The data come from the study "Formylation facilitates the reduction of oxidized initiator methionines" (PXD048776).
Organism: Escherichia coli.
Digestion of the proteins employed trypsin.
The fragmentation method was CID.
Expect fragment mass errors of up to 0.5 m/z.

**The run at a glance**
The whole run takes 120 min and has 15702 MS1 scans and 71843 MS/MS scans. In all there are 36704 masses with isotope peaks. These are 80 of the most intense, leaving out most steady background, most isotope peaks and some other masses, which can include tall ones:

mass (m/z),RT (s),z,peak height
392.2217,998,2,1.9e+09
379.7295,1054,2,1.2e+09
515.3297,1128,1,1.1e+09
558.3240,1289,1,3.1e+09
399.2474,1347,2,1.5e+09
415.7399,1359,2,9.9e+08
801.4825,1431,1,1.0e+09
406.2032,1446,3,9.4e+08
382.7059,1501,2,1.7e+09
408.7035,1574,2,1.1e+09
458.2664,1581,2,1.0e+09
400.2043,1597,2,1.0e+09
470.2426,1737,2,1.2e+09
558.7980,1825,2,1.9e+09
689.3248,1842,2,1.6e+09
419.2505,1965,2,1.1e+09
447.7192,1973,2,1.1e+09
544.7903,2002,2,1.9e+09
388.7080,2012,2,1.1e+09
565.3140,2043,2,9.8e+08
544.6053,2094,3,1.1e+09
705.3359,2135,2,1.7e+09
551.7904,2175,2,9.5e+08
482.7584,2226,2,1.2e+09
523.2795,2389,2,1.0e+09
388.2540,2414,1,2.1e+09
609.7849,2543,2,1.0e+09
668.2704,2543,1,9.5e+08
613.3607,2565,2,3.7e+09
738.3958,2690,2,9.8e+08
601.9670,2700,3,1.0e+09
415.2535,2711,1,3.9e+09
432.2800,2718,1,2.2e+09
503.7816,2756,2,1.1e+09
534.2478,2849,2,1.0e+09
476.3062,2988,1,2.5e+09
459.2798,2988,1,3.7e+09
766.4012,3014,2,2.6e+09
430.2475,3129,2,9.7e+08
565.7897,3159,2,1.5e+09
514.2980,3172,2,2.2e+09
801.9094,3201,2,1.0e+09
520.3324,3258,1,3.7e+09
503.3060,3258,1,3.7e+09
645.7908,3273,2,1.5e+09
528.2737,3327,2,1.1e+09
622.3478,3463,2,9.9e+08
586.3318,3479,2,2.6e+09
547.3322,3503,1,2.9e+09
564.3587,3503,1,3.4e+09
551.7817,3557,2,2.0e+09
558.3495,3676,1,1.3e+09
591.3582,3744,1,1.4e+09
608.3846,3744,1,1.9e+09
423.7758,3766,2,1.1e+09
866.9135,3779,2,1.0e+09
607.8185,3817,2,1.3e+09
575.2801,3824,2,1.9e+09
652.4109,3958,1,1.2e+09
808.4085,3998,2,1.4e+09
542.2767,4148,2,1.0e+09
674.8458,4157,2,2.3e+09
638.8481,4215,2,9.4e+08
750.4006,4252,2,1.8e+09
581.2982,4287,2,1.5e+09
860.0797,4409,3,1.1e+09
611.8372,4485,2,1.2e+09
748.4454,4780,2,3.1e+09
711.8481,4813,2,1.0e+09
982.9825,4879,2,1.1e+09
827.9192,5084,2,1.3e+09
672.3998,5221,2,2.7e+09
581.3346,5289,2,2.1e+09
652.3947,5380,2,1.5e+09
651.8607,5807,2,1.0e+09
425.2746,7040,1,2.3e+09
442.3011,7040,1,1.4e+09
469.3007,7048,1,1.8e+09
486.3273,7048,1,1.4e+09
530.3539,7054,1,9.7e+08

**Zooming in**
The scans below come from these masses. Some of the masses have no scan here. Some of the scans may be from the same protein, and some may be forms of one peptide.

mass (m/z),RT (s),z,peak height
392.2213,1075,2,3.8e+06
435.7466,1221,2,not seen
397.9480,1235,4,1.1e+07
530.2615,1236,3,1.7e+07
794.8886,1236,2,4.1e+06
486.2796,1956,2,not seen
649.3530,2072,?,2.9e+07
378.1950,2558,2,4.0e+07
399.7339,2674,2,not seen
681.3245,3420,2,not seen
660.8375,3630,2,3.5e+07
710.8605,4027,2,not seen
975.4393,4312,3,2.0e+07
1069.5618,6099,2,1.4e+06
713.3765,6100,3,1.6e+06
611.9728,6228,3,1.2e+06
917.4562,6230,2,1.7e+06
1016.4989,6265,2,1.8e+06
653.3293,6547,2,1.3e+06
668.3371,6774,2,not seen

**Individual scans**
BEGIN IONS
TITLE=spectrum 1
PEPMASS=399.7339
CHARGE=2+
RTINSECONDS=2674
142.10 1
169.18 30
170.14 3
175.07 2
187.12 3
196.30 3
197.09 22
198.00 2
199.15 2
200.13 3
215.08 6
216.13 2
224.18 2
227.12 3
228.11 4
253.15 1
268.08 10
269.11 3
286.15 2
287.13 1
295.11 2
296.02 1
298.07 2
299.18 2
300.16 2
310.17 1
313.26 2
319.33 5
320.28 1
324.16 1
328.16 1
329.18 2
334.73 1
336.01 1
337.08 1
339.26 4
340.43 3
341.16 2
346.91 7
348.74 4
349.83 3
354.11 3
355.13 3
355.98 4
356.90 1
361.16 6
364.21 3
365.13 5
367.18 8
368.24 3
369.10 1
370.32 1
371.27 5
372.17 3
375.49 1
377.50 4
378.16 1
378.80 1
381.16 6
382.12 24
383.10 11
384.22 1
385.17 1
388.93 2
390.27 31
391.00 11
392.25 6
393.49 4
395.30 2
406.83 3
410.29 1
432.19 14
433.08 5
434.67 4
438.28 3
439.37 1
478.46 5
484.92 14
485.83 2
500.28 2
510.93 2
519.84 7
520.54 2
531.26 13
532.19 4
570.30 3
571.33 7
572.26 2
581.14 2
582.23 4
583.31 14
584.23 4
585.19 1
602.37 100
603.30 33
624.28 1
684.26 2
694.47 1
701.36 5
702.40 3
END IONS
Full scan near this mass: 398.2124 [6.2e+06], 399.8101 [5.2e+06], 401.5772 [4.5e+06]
Best hit: PVAVAWR
Confidence: 99%
Protein: Intermembrane phospholipid transport system lipoprotein MlaA (mlaA, P76506)
Marked peaks:
169.18 → a2
175.07 → y1
197.09 → b2
268.08 → b3
361.16 → y2
367.18 → b4
390.27 → parent-H2O(2+)
432.19 → y3
433.08 → y3+i
438.28 → b5
531.26 → y4
532.19 → y4+i
602.37 → y5
603.30 → y5+i
701.36 → y6
702.40 → y6+i

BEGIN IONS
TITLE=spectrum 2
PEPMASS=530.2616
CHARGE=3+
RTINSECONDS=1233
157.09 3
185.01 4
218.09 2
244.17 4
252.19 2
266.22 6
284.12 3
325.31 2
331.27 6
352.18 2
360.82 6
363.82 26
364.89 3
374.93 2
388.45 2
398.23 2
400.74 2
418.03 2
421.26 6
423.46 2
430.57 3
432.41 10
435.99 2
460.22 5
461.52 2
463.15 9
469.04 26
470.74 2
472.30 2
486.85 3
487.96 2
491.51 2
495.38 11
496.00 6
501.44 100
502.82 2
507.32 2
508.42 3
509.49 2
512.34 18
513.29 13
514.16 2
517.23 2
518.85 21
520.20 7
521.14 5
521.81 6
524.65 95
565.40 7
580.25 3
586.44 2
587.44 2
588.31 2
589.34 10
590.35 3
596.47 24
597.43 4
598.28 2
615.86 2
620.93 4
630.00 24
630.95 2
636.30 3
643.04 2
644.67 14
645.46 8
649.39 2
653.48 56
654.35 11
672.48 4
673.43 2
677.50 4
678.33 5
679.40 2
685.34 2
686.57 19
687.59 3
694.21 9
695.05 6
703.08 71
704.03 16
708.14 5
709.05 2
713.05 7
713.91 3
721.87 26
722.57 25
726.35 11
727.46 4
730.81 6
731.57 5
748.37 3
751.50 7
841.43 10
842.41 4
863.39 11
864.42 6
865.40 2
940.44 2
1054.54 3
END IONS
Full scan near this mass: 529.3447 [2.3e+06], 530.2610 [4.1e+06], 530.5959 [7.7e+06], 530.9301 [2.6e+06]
Best hit: SPVNHNVDHEEIAK
Confidence: 99%
Protein: Ubiquinone biosynthesis O-methyltransferase (ubiG, Q8XE29)
Marked peaks:
157.09 → a2
185.01 → b2
266.22 → b3-H2O
284.12 → b3
331.27 → y3
363.82 → y6(2+)
398.23 → b4
421.26 → y7(2+)
432.41 → b8(2+)
460.22 → y4
469.04 → y12(3+)
470.74 → y8(2+)
518.85 → y9-H2O(2+)
524.65 → parent-H2O(3+)
565.40 → b10(2+)
589.34 → y5
590.35 → y5+i
596.47 → y10(2+)
630.00 → b11(2+)
649.39 → b6
653.48 → y11(2+)
686.57 → b12(2+)
703.08 → y12(2+)
721.87 → b13(2+)
726.35 → y6
727.46 → y6+i
748.37 → b7
751.50 → y13(2+)
841.43 → y7
842.41 → y7+i
863.39 → b8
864.42 → b8+i
940.44 → y8
1054.54 → y9

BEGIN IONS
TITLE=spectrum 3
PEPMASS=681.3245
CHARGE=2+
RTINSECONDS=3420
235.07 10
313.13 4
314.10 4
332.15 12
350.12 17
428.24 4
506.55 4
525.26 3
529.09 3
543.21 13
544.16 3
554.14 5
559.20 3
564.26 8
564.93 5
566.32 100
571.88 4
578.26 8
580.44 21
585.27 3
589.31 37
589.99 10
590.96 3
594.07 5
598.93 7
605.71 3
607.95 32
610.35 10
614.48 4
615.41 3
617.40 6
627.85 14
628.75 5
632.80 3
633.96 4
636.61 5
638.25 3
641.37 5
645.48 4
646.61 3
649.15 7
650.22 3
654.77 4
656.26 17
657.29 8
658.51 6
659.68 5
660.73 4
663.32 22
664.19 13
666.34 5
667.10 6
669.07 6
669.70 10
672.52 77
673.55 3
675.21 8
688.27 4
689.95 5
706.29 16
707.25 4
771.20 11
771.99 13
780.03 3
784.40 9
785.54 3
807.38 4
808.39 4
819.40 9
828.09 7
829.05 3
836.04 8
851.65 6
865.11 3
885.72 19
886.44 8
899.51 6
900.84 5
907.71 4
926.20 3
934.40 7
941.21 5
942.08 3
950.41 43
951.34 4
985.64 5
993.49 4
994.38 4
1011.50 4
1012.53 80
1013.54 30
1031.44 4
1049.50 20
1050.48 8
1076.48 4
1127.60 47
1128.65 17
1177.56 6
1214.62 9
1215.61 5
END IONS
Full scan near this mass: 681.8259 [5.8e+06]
Best hit: AIQDDLKDIDSE
Confidence: 99%
Protein: Intermembrane phospholipid transport system lipoprotein MlaA (mlaA, P76506)
Marked peaks:
235.07 → y2
313.13 → b3
332.15 → y3-H2O
350.12 → y3
428.24 → b4
543.21 → b5
544.16 → b5+i
578.26 → y5
580.44 → y10-H2O(2+)
589.31 → y10(2+)
607.95 → b11(2+)
638.25 → b6-H2O
656.26 → b6
657.29 → b6+i
672.52 → parent-H2O(2+)
688.27 → y6-H2O
706.29 → y6
707.25 → y6+i
784.40 → b7
785.54 → b7+i
819.40 → y7
899.51 → b8
934.40 → y8
1012.53 → b9
1013.54 → b9+i
1031.44 → y9-H2O
1049.50 → y9
1050.48 → y9+i
1127.60 → b10
1128.65 → b10+i
1177.56 → y10
1214.62 → b11
1215.61 → b11+i

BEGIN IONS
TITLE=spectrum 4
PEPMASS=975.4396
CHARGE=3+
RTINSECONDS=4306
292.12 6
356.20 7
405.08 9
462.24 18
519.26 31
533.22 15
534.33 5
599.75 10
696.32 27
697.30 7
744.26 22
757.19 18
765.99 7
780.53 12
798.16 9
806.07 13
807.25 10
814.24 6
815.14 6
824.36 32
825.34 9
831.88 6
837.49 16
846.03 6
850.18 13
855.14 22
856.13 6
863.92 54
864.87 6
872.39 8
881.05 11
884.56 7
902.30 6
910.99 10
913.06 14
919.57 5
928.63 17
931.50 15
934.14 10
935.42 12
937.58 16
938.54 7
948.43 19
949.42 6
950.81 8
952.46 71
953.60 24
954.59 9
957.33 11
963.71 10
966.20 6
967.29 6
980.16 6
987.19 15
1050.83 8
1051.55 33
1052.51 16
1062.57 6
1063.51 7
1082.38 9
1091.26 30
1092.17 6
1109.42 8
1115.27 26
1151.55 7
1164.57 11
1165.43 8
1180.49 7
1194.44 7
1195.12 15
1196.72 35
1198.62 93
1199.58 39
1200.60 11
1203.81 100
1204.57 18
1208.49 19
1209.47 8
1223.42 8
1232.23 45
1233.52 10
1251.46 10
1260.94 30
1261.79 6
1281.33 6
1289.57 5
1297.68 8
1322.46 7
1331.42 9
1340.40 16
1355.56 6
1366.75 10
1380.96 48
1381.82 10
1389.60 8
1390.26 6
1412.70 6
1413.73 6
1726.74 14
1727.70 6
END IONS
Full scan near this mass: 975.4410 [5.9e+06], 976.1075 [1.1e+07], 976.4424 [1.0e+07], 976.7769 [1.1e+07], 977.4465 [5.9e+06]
Best hit: YQLNPQGM(ox)DTSNM(ox)DVFVQQYADTVK
Confidence: 99%
Protein: Thiol:disulfide interchange protein DsbA (dsbA, P0AEG5)
Marked peaks:
292.12 → b2
405.08 → b3
462.24 → y4
519.26 → b4
533.22 → y5
534.33 → y5+i
599.75 → y10(2+)
696.32 → y6
697.30 → y6+i
744.26 → b6
757.19 → b13(2+)
780.53 → y13(2+)
814.24 → b14(2+)
824.36 → y7
825.34 → y7+i
837.49 → y14(2+)
863.92 → b15(2+)
881.05 → y15(2+)
931.50 → y16(2+)
935.42 → y8-NH3
937.58 → b16(2+)
948.43 → b8
949.42 → b8+i
952.46 → y8
953.60 → y8+i
987.19 → b17(2+)
1051.55 → y9
1052.51 → y9+i
1062.57 → y18(2+)
1063.51 → b9
1091.26 → y19(2+)
1115.27 → b19(2+)
1164.57 → b10
1165.43 → b10+i
1196.72 → b20(2+)
1198.62 → y10
1199.58 → y10+i
1203.81 → y21(2+)
1232.23 → b21(2+)
1233.52 → b11-H2O
1251.46 → b11
1260.94 → y22(2+)
1289.57 → b22(2+)
1297.68 → y11
1340.40 → b23(2+)
1380.96 → y24(2+) or b24-H2O(2+)
1389.60 → b24(2+)
1412.70 → y12
1726.74 → b15
1727.70 → b15+i

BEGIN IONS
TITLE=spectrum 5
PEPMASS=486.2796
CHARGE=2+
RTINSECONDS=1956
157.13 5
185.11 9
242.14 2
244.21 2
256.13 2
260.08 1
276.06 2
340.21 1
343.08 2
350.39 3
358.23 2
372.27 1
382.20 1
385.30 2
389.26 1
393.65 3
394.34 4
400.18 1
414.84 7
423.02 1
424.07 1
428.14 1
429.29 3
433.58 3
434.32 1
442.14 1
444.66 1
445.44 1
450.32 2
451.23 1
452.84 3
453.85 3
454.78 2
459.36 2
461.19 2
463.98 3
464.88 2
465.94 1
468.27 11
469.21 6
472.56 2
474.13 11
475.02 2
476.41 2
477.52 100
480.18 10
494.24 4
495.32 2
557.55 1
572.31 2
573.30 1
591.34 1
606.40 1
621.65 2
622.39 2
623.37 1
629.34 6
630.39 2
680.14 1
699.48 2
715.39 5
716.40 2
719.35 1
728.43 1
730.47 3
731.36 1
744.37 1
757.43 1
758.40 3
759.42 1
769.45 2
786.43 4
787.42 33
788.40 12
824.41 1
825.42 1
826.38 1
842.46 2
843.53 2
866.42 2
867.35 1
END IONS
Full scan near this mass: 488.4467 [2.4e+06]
Best hit: AIGTGLNTPK
Confidence: 99%
Protein: Aspartate ammonia-lyase (aspA, Q8XDS0)
Marked peaks:
157.13 → a2
185.11 → b2
394.34 → y8(2+)
477.52 → parent-H2O(2+)
629.34 → y6
630.39 → y6+i
730.47 → y7
731.36 → y7+i
787.42 → y8
788.40 → y8+i

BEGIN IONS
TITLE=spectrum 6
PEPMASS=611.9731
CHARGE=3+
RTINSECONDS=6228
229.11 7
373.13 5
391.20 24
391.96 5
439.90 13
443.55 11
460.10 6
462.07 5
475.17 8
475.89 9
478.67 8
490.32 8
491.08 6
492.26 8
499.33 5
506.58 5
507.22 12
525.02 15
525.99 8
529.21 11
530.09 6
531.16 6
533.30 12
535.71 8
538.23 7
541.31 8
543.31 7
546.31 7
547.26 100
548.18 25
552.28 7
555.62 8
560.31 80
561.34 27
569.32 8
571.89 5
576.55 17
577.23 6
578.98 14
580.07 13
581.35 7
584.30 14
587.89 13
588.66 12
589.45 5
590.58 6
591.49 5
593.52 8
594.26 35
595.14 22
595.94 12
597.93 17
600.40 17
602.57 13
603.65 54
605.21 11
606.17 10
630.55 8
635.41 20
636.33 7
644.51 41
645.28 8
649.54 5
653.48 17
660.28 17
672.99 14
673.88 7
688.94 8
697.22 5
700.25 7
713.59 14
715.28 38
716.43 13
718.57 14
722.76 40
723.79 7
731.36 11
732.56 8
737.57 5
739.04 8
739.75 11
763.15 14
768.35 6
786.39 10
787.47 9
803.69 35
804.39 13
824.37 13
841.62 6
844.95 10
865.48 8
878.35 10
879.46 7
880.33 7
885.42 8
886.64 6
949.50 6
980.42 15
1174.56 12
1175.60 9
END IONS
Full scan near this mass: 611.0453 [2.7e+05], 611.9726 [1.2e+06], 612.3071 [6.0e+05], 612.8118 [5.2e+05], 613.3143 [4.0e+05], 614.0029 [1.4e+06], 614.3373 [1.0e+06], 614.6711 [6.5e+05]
Best hit: DLTQAWAVAM(ox)ALGVEDK
Confidence: 99%
Protein: Thiol:disulfide interchange protein DsbA (dsbA, P0AEG5)
Marked peaks:
229.11 → b2
373.13 → y3-H2O
391.20 → y3
439.90 → y8(2+)
443.55 → b8(2+)
475.17 → y9(2+)
490.32 → y4
525.02 → y10(2+)
529.21 → b5
547.26 → y5
548.18 → y5+i
560.31 → y11(2+)
578.98 → b11-H2O(2+)
587.89 → b11(2+)
635.41 → b12-H2O(2+)
644.51 → b12(2+)
653.48 → y12(2+)
660.28 → y6
672.99 → b13(2+)
688.94 → y13(2+)
697.22 → b6-H2O
715.28 → b6
716.43 → b6+i
722.76 → b14(2+)
731.36 → y7
768.35 → b7-H2O
786.39 → b7
803.69 → y15(2+)
878.35 → y8
879.46 → y8+i
885.42 → b8
949.50 → y9
1174.56 → b11
1175.60 → b11+i

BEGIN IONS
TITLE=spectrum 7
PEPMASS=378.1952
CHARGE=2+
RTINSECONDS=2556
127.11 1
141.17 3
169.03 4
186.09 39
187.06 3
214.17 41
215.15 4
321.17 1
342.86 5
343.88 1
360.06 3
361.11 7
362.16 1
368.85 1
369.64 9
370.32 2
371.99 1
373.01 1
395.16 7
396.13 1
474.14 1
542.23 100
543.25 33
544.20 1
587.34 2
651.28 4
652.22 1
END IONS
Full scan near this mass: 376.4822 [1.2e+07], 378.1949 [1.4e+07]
Best hit: none found

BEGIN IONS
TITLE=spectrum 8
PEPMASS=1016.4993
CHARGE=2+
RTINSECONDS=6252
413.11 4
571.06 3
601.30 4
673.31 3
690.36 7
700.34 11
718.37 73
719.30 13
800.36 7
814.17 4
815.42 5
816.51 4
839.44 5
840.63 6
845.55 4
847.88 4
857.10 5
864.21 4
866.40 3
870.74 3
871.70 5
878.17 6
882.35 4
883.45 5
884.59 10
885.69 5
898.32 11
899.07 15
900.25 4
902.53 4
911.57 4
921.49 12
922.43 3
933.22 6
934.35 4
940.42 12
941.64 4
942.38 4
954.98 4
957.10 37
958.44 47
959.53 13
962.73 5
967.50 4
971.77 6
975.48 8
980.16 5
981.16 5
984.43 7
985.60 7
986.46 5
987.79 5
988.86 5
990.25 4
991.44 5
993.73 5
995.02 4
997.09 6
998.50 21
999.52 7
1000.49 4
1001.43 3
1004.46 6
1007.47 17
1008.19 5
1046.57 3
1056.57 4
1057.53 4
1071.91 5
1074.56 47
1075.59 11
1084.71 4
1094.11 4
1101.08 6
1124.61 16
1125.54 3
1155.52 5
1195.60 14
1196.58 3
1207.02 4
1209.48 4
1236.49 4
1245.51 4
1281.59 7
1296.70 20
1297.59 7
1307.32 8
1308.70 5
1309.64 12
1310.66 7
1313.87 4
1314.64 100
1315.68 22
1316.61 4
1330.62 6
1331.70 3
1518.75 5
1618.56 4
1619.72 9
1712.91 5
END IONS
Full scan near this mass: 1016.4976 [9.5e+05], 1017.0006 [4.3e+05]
Best hit: LAEVTGFPC(cam)VPAEDLIEAT
Confidence: 90%
Protein: Aspartate ammonia-lyase (aspA, Q8XDS0)
Marked peaks:
690.36 → a7
700.34 → b7-H2O
718.37 → b7
719.30 → b7+i
815.42 → b8
940.42 → y9-H2O
958.44 → y9
959.53 → y9+i
975.48 → b9
1007.47 → parent-H2O(2+)
1046.57 → a10
1056.57 → b10-H2O
1057.53 → y10
1074.56 → b10
1075.59 → b10+i
1296.70 → y12-H2O
1297.59 → y12-H2O+i
1314.64 → y12
1315.68 → y12+i
1518.75 → y14
1619.72 → y15
1712.91 → b16

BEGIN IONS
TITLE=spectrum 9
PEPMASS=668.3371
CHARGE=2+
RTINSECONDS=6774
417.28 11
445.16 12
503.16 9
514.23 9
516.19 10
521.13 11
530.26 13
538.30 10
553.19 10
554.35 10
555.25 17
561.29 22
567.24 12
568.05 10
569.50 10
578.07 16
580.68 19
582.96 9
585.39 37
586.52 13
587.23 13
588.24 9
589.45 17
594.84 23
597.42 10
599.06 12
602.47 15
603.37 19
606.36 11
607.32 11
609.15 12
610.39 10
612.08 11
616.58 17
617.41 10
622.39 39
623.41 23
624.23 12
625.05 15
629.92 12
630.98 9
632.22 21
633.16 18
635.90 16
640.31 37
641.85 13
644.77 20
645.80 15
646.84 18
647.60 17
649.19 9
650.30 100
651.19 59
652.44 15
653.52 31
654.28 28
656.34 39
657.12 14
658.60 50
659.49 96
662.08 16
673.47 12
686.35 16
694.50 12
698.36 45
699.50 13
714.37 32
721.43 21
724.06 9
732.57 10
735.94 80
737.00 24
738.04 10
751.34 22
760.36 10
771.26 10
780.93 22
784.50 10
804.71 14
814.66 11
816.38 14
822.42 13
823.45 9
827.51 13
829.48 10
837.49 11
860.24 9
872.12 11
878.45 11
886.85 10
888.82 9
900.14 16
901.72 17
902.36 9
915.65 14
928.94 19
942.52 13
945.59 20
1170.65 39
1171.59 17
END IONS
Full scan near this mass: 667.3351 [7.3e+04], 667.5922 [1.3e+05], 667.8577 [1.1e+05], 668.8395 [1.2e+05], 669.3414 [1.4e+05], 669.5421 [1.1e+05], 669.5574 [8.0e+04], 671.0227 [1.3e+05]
Best hit: GLLTEAELDDIF
Confidence: 70%
Protein: Aspartate ammonia-lyase (aspA, Q8XDS0), if the peptide is right
Marked peaks:
585.39 → b6
586.52 → b6+i
622.39 → y5
659.49 → parent-H2O(2+)
714.37 → b7
751.34 → y6
822.42 → y7
827.51 → b8
942.52 → b9
1170.65 → b11
1171.59 → b11+i

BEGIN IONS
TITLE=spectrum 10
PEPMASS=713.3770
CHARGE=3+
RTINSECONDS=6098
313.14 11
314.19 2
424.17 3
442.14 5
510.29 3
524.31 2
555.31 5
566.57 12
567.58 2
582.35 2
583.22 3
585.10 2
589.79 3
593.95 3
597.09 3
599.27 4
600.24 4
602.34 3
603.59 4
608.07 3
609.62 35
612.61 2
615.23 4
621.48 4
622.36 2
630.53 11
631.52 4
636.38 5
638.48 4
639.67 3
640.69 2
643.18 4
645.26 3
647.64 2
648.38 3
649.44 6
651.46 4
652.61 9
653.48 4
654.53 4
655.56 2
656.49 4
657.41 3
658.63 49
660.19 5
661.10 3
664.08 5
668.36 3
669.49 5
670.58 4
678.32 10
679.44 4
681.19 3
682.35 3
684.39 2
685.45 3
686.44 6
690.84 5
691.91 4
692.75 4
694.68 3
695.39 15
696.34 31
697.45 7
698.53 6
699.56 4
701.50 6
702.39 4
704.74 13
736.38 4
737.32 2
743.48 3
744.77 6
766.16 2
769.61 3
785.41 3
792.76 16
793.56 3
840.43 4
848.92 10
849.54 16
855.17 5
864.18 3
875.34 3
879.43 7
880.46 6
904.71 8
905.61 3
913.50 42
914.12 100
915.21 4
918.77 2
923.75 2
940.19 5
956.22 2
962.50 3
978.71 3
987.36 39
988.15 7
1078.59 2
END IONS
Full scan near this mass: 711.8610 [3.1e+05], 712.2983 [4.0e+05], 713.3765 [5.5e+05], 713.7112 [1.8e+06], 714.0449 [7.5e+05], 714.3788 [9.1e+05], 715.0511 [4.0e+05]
Best hit: QYTTLEKPVAGAPQVLEFF
Confidence: 99%
Protein: Thiol:disulfide interchange protein DsbA (dsbA, P0AEG5)
Marked peaks:
313.14 → y2
442.14 → y3
555.31 → y4
566.57 → b10(2+)
630.53 → b12(2+)
736.38 → b6
792.76 → b15(2+)
848.92 → b16(2+)
879.43 → y7
913.50 → b17(2+)
987.36 → b18(2+)
1078.59 → y10

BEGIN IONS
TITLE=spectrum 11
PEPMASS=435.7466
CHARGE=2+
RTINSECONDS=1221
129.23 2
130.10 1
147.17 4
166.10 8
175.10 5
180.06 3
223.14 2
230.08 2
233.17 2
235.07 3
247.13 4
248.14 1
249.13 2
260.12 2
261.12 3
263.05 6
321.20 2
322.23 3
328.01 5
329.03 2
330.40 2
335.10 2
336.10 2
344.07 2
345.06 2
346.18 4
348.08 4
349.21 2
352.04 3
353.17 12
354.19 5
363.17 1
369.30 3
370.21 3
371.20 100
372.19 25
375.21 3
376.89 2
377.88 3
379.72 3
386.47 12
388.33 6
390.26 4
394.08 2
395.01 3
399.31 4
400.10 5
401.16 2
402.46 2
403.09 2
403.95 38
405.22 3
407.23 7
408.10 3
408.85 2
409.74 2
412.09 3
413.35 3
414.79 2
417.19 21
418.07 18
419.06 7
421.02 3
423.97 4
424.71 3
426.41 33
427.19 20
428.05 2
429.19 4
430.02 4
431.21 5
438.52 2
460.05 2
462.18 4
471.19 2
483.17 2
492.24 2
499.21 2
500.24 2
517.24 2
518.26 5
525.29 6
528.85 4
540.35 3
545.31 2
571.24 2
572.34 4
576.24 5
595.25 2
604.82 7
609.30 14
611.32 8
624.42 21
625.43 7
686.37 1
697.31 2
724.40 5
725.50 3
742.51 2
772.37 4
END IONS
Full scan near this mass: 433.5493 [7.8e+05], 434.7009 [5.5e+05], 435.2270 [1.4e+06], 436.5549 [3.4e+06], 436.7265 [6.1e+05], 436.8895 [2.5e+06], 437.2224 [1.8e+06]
Best hit: VM(ox)VHGALK
Confidence: 99%
Protein: Aspartate ammonia-lyase (aspA, Q8XDS0)
Marked peaks:
147.17 → y1
247.13 → b2
260.12 → y2
346.18 → b3
371.20 → y4-NH3
372.19 → y4-NH3+i
386.47 → y7(2+)
388.33 → y4
426.41 → parent-H2O(2+)
525.29 → y5
540.35 → b5
611.32 → b6
624.42 → y6
625.43 → y6+i
724.40 → b7
725.50 → b7+i

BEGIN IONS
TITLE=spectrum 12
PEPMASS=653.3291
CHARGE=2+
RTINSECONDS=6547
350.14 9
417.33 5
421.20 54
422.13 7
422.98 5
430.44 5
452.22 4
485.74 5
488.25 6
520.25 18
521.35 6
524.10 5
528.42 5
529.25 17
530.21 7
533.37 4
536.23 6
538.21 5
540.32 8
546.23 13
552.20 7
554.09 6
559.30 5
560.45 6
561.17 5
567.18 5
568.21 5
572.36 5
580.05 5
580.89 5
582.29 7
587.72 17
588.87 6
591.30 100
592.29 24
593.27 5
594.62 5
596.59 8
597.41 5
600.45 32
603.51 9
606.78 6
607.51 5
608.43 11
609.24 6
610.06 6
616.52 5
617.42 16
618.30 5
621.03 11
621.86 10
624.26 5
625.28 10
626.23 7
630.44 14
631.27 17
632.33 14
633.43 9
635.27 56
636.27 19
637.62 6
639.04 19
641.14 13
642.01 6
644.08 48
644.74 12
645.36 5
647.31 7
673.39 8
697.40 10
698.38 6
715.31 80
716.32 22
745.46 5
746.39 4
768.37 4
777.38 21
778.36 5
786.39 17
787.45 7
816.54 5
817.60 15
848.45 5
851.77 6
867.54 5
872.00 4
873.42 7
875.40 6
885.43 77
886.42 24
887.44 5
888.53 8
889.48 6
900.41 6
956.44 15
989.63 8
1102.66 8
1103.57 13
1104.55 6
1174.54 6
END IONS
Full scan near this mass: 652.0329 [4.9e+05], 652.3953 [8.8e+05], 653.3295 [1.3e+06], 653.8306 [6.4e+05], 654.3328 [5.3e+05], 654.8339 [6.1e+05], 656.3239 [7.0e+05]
Against scan 6, this peptide measures about 528.25 Da lighter. Recurring here: scan 6's b5, b6, b7, b8 and b11. Moved by the same mass: scan 6's y8 to 350.14 (y3 here), y9 to 421.20 (y4 here).
Best hit: DLTQAWAVAM(ox)AL
Confidence: 99%
Protein: Thiol:disulfide interchange protein DsbA (dsbA, P0AEG5)
Marked peaks:
350.14 → y3
421.20 → y4
422.13 → y4+i
520.25 → y5
521.35 → y5+i
529.25 → b5
530.21 → b5+i
591.30 → y6
592.29 → y6+i
644.08 → parent-H2O(2+)
697.40 → b6-H2O
715.31 → b6
716.32 → b6+i
768.37 → b7-H2O
777.38 → y7
778.36 → y7+i
786.39 → b7
787.45 → b7+i
848.45 → y8
885.43 → b8
886.42 → b8+i
956.44 → b9
1103.57 → b10
1104.55 → b10+i
1174.54 → b11

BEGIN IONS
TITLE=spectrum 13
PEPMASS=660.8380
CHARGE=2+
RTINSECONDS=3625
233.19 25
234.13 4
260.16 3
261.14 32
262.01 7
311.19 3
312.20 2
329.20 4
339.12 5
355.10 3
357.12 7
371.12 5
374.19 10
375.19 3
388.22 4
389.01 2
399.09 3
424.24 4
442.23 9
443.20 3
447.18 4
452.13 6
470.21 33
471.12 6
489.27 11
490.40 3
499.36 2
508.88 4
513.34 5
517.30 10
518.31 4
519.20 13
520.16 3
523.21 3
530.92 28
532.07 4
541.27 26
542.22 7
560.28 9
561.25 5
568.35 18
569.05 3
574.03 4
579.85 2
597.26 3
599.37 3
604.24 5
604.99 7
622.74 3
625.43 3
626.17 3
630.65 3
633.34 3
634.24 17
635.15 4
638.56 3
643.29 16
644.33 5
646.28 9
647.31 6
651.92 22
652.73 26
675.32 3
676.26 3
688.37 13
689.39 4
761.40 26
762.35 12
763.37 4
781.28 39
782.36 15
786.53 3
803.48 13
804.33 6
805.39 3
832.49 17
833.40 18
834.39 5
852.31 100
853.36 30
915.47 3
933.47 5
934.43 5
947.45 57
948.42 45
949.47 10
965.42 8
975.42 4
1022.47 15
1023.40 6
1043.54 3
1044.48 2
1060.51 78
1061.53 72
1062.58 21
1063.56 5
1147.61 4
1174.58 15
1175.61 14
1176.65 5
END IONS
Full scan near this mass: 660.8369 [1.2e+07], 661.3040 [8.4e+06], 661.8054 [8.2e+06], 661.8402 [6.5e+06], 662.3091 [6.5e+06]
Best hit: LFIDADEEQIK
Confidence: 99%
Protein: Pyridoxine 5'-phosphate synthase (pdxJ, P0A795)
Marked peaks:
233.19 → a2
260.16 → y2
261.14 → b2
374.19 → b3
375.19 → b3+i
388.22 → y3
489.27 → b4
490.40 → b4+i
499.36 → y4-H2O
517.30 → y4
518.31 → y4+i
530.92 → y9(2+)
560.28 → b5
646.28 → y5
651.92 → parent-H2O(2+)
675.32 → b6
761.40 → y6
762.35 → y6+i
832.49 → y7
915.47 → b8-H2O
933.47 → b8
947.45 → y8
1060.51 → y9
1174.58 → b10
1175.61 → b10+i

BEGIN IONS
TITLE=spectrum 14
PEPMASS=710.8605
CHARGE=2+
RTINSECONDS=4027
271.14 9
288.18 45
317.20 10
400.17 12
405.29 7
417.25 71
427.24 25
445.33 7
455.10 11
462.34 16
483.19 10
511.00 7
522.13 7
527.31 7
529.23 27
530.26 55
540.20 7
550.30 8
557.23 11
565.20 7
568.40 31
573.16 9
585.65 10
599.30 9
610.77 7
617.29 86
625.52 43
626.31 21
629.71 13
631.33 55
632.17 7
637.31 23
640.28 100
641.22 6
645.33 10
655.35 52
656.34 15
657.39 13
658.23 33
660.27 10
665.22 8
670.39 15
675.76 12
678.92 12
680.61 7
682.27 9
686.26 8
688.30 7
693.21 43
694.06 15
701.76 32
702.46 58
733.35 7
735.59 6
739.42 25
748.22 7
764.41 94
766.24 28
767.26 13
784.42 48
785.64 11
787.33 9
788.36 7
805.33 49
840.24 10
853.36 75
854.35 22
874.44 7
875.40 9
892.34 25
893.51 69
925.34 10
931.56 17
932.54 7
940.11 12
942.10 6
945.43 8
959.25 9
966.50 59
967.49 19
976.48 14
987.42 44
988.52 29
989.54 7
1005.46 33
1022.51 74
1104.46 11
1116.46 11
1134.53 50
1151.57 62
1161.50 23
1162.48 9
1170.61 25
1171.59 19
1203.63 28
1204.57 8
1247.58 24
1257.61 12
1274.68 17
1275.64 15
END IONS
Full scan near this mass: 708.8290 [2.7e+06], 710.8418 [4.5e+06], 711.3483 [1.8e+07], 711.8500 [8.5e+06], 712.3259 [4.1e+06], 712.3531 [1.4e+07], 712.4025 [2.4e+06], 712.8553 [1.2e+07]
Best hit: GLDM(ox)GFEPLQVAK
Confidence: 99%
Protein: Ubiquinone biosynthesis O-methyltransferase (ubiG, Q8XE29)
Marked peaks:
317.20 → y3
405.29 → a4
427.24 → y4-H2O
445.33 → y4
540.20 → y5-H2O
568.40 → y10(2+)
637.31 → b6
655.35 → y6
656.34 → y6+i
701.76 → parent-H2O(2+)
748.22 → b7-H2O
766.24 → b7
767.26 → b7+i
784.42 → y7
931.56 → y8
932.54 → y8+i
976.48 → b9
1104.46 → b10
1203.63 → b11
1204.57 → b11+i
1257.61 → b12-NH3
1274.68 → b12
1275.64 → b12+i

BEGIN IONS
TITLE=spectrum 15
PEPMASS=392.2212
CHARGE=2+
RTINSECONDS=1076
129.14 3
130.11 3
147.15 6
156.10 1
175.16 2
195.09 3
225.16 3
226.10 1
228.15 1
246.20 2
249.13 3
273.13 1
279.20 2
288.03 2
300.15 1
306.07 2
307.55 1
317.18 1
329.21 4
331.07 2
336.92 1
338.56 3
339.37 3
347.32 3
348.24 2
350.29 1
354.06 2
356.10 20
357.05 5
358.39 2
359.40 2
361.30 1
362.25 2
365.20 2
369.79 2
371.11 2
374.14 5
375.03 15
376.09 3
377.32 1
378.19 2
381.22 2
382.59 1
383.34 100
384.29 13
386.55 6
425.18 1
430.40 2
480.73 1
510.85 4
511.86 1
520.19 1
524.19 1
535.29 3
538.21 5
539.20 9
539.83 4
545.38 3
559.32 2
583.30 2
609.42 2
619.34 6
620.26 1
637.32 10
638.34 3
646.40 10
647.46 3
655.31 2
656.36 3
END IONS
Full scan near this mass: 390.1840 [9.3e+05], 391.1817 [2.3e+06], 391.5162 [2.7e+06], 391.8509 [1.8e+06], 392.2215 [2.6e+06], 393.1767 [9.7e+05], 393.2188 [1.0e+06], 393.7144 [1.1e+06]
Best hit: HSEALVK
Confidence: 99%
Protein: Uncharacterized HTH-type transcriptional regulator YfhH (yfhH, P37767)
Marked peaks:
129.14 → y1-H2O
130.11 → y1-NH3
147.15 → y1
225.16 → b2
383.34 → parent-H2O(2+)
538.21 → b5
559.32 → y5
619.34 → b6-H2O
620.26 → b6-H2O+i
637.32 → b6
638.34 → b6+i
646.40 → y6
647.46 → y6+i

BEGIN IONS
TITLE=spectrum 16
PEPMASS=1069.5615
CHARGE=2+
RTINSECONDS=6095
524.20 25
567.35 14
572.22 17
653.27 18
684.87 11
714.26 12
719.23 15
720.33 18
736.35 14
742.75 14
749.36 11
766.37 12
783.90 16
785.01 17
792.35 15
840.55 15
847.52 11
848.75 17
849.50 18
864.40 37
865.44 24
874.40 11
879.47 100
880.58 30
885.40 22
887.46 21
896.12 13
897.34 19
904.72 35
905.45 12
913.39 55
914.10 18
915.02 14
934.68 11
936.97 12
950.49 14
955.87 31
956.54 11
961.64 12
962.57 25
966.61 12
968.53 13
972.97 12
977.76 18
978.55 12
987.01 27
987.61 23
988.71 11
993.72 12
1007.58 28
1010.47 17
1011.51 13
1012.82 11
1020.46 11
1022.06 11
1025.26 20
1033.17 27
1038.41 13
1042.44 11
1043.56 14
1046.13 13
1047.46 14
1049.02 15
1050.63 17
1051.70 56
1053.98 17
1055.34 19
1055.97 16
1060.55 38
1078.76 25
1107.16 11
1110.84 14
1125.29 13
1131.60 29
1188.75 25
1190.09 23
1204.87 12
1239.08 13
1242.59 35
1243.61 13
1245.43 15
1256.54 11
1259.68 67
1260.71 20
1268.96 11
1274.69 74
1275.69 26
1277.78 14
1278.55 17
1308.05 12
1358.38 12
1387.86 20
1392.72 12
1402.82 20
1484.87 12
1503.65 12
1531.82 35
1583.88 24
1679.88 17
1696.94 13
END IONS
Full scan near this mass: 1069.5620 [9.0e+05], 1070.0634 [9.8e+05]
Same neutral mass as scan 10, in a different charge state and at about the same time. Recurring here: that scan's b6, b17(2+) and y7.
Best hit: QYTTLEKPVAGAPQVLEFF
Confidence: 99%
Protein: Thiol:disulfide interchange protein DsbA (dsbA, P0AEG5)
Marked peaks:
736.35 → b6
847.52 → b7-NH3
864.40 → b7
865.44 → b7+i
879.47 → y7
880.58 → y7+i
913.39 → b17(2+)
950.49 → y8
961.64 → b8
1007.58 → y9
1043.56 → b9-NH3
1131.60 → b10
1259.68 → b12
1260.71 → b12+i
1274.69 → y12
1275.69 → y12+i
1402.82 → y13
1484.87 → b14
1531.82 → y14
1583.88 → b15
1679.88 → b16-NH3
1696.94 → b16

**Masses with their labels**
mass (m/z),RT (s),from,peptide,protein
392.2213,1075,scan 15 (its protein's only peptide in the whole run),HSEALVK,yfhH (rests on one peptide)
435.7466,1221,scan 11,VM(ox)VHGALK,aspA
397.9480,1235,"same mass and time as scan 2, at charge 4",SPVNHNVDHEEIAK,ubiG
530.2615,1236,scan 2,SPVNHNVDHEEIAK,ubiG
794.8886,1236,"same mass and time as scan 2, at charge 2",SPVNHNVDHEEIAK,ubiG
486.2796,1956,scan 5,AIGTGLNTPK,aspA
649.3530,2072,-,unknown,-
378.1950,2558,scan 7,unknown,-
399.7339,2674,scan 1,PVAVAWR,mlaA
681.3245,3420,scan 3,AIQDDLKDIDSE,mlaA
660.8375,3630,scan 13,LFIDADEEQIK,pdxJ
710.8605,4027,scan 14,GLDM(ox)GFEPLQVAK,ubiG
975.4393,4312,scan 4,YQLNPQGM(ox)DTSNM(ox)DVFVQQYADTVK,dsbA
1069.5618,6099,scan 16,QYTTLEKPVAGAPQVLEFF,dsbA
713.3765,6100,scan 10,QYTTLEKPVAGAPQVLEFF,dsbA
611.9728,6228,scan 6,DLTQAWAVAM(ox)ALGVEDK,dsbA
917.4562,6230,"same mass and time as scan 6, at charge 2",DLTQAWAVAM(ox)ALGVEDK,dsbA
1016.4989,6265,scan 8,LAEVTGFPC(cam)VPAEDLIEAT,aspA
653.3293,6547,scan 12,DLTQAWAVAM(ox)AL,dsbA
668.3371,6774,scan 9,GLLTEAELDDIF (uncertain),"aspA, if the peptide is right"

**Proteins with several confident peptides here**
- Scans 1 and 3: 2 peptides of Intermembrane phospholipid transport system lipoprotein MlaA (mlaA, P76506). These scans cover residues 54-60 and 240-251 of its 251 residues.
- Scans 2 and 14: 2 peptides of Ubiquinone biosynthesis O-methyltransferase (ubiG, Q8XE29). These scans cover residues 6-19 and 83-95 of its 240 residues.
- Scans 4, 6, 10, 12 and 16: 4 peptides of Thiol:disulfide interchange protein DsbA (dsbA, P0AEG5). These scans cover residues 27-45, 90-106 and 178-202 of its 208 residues.
- Scans 5, 8 and 11: 3 peptides of Aspartate ammonia-lyase (aspA, Q8XDS0). These scans cover residues 234-243, 253-271 and 278-285 of its 478 residues. Scan 9 may belong here too.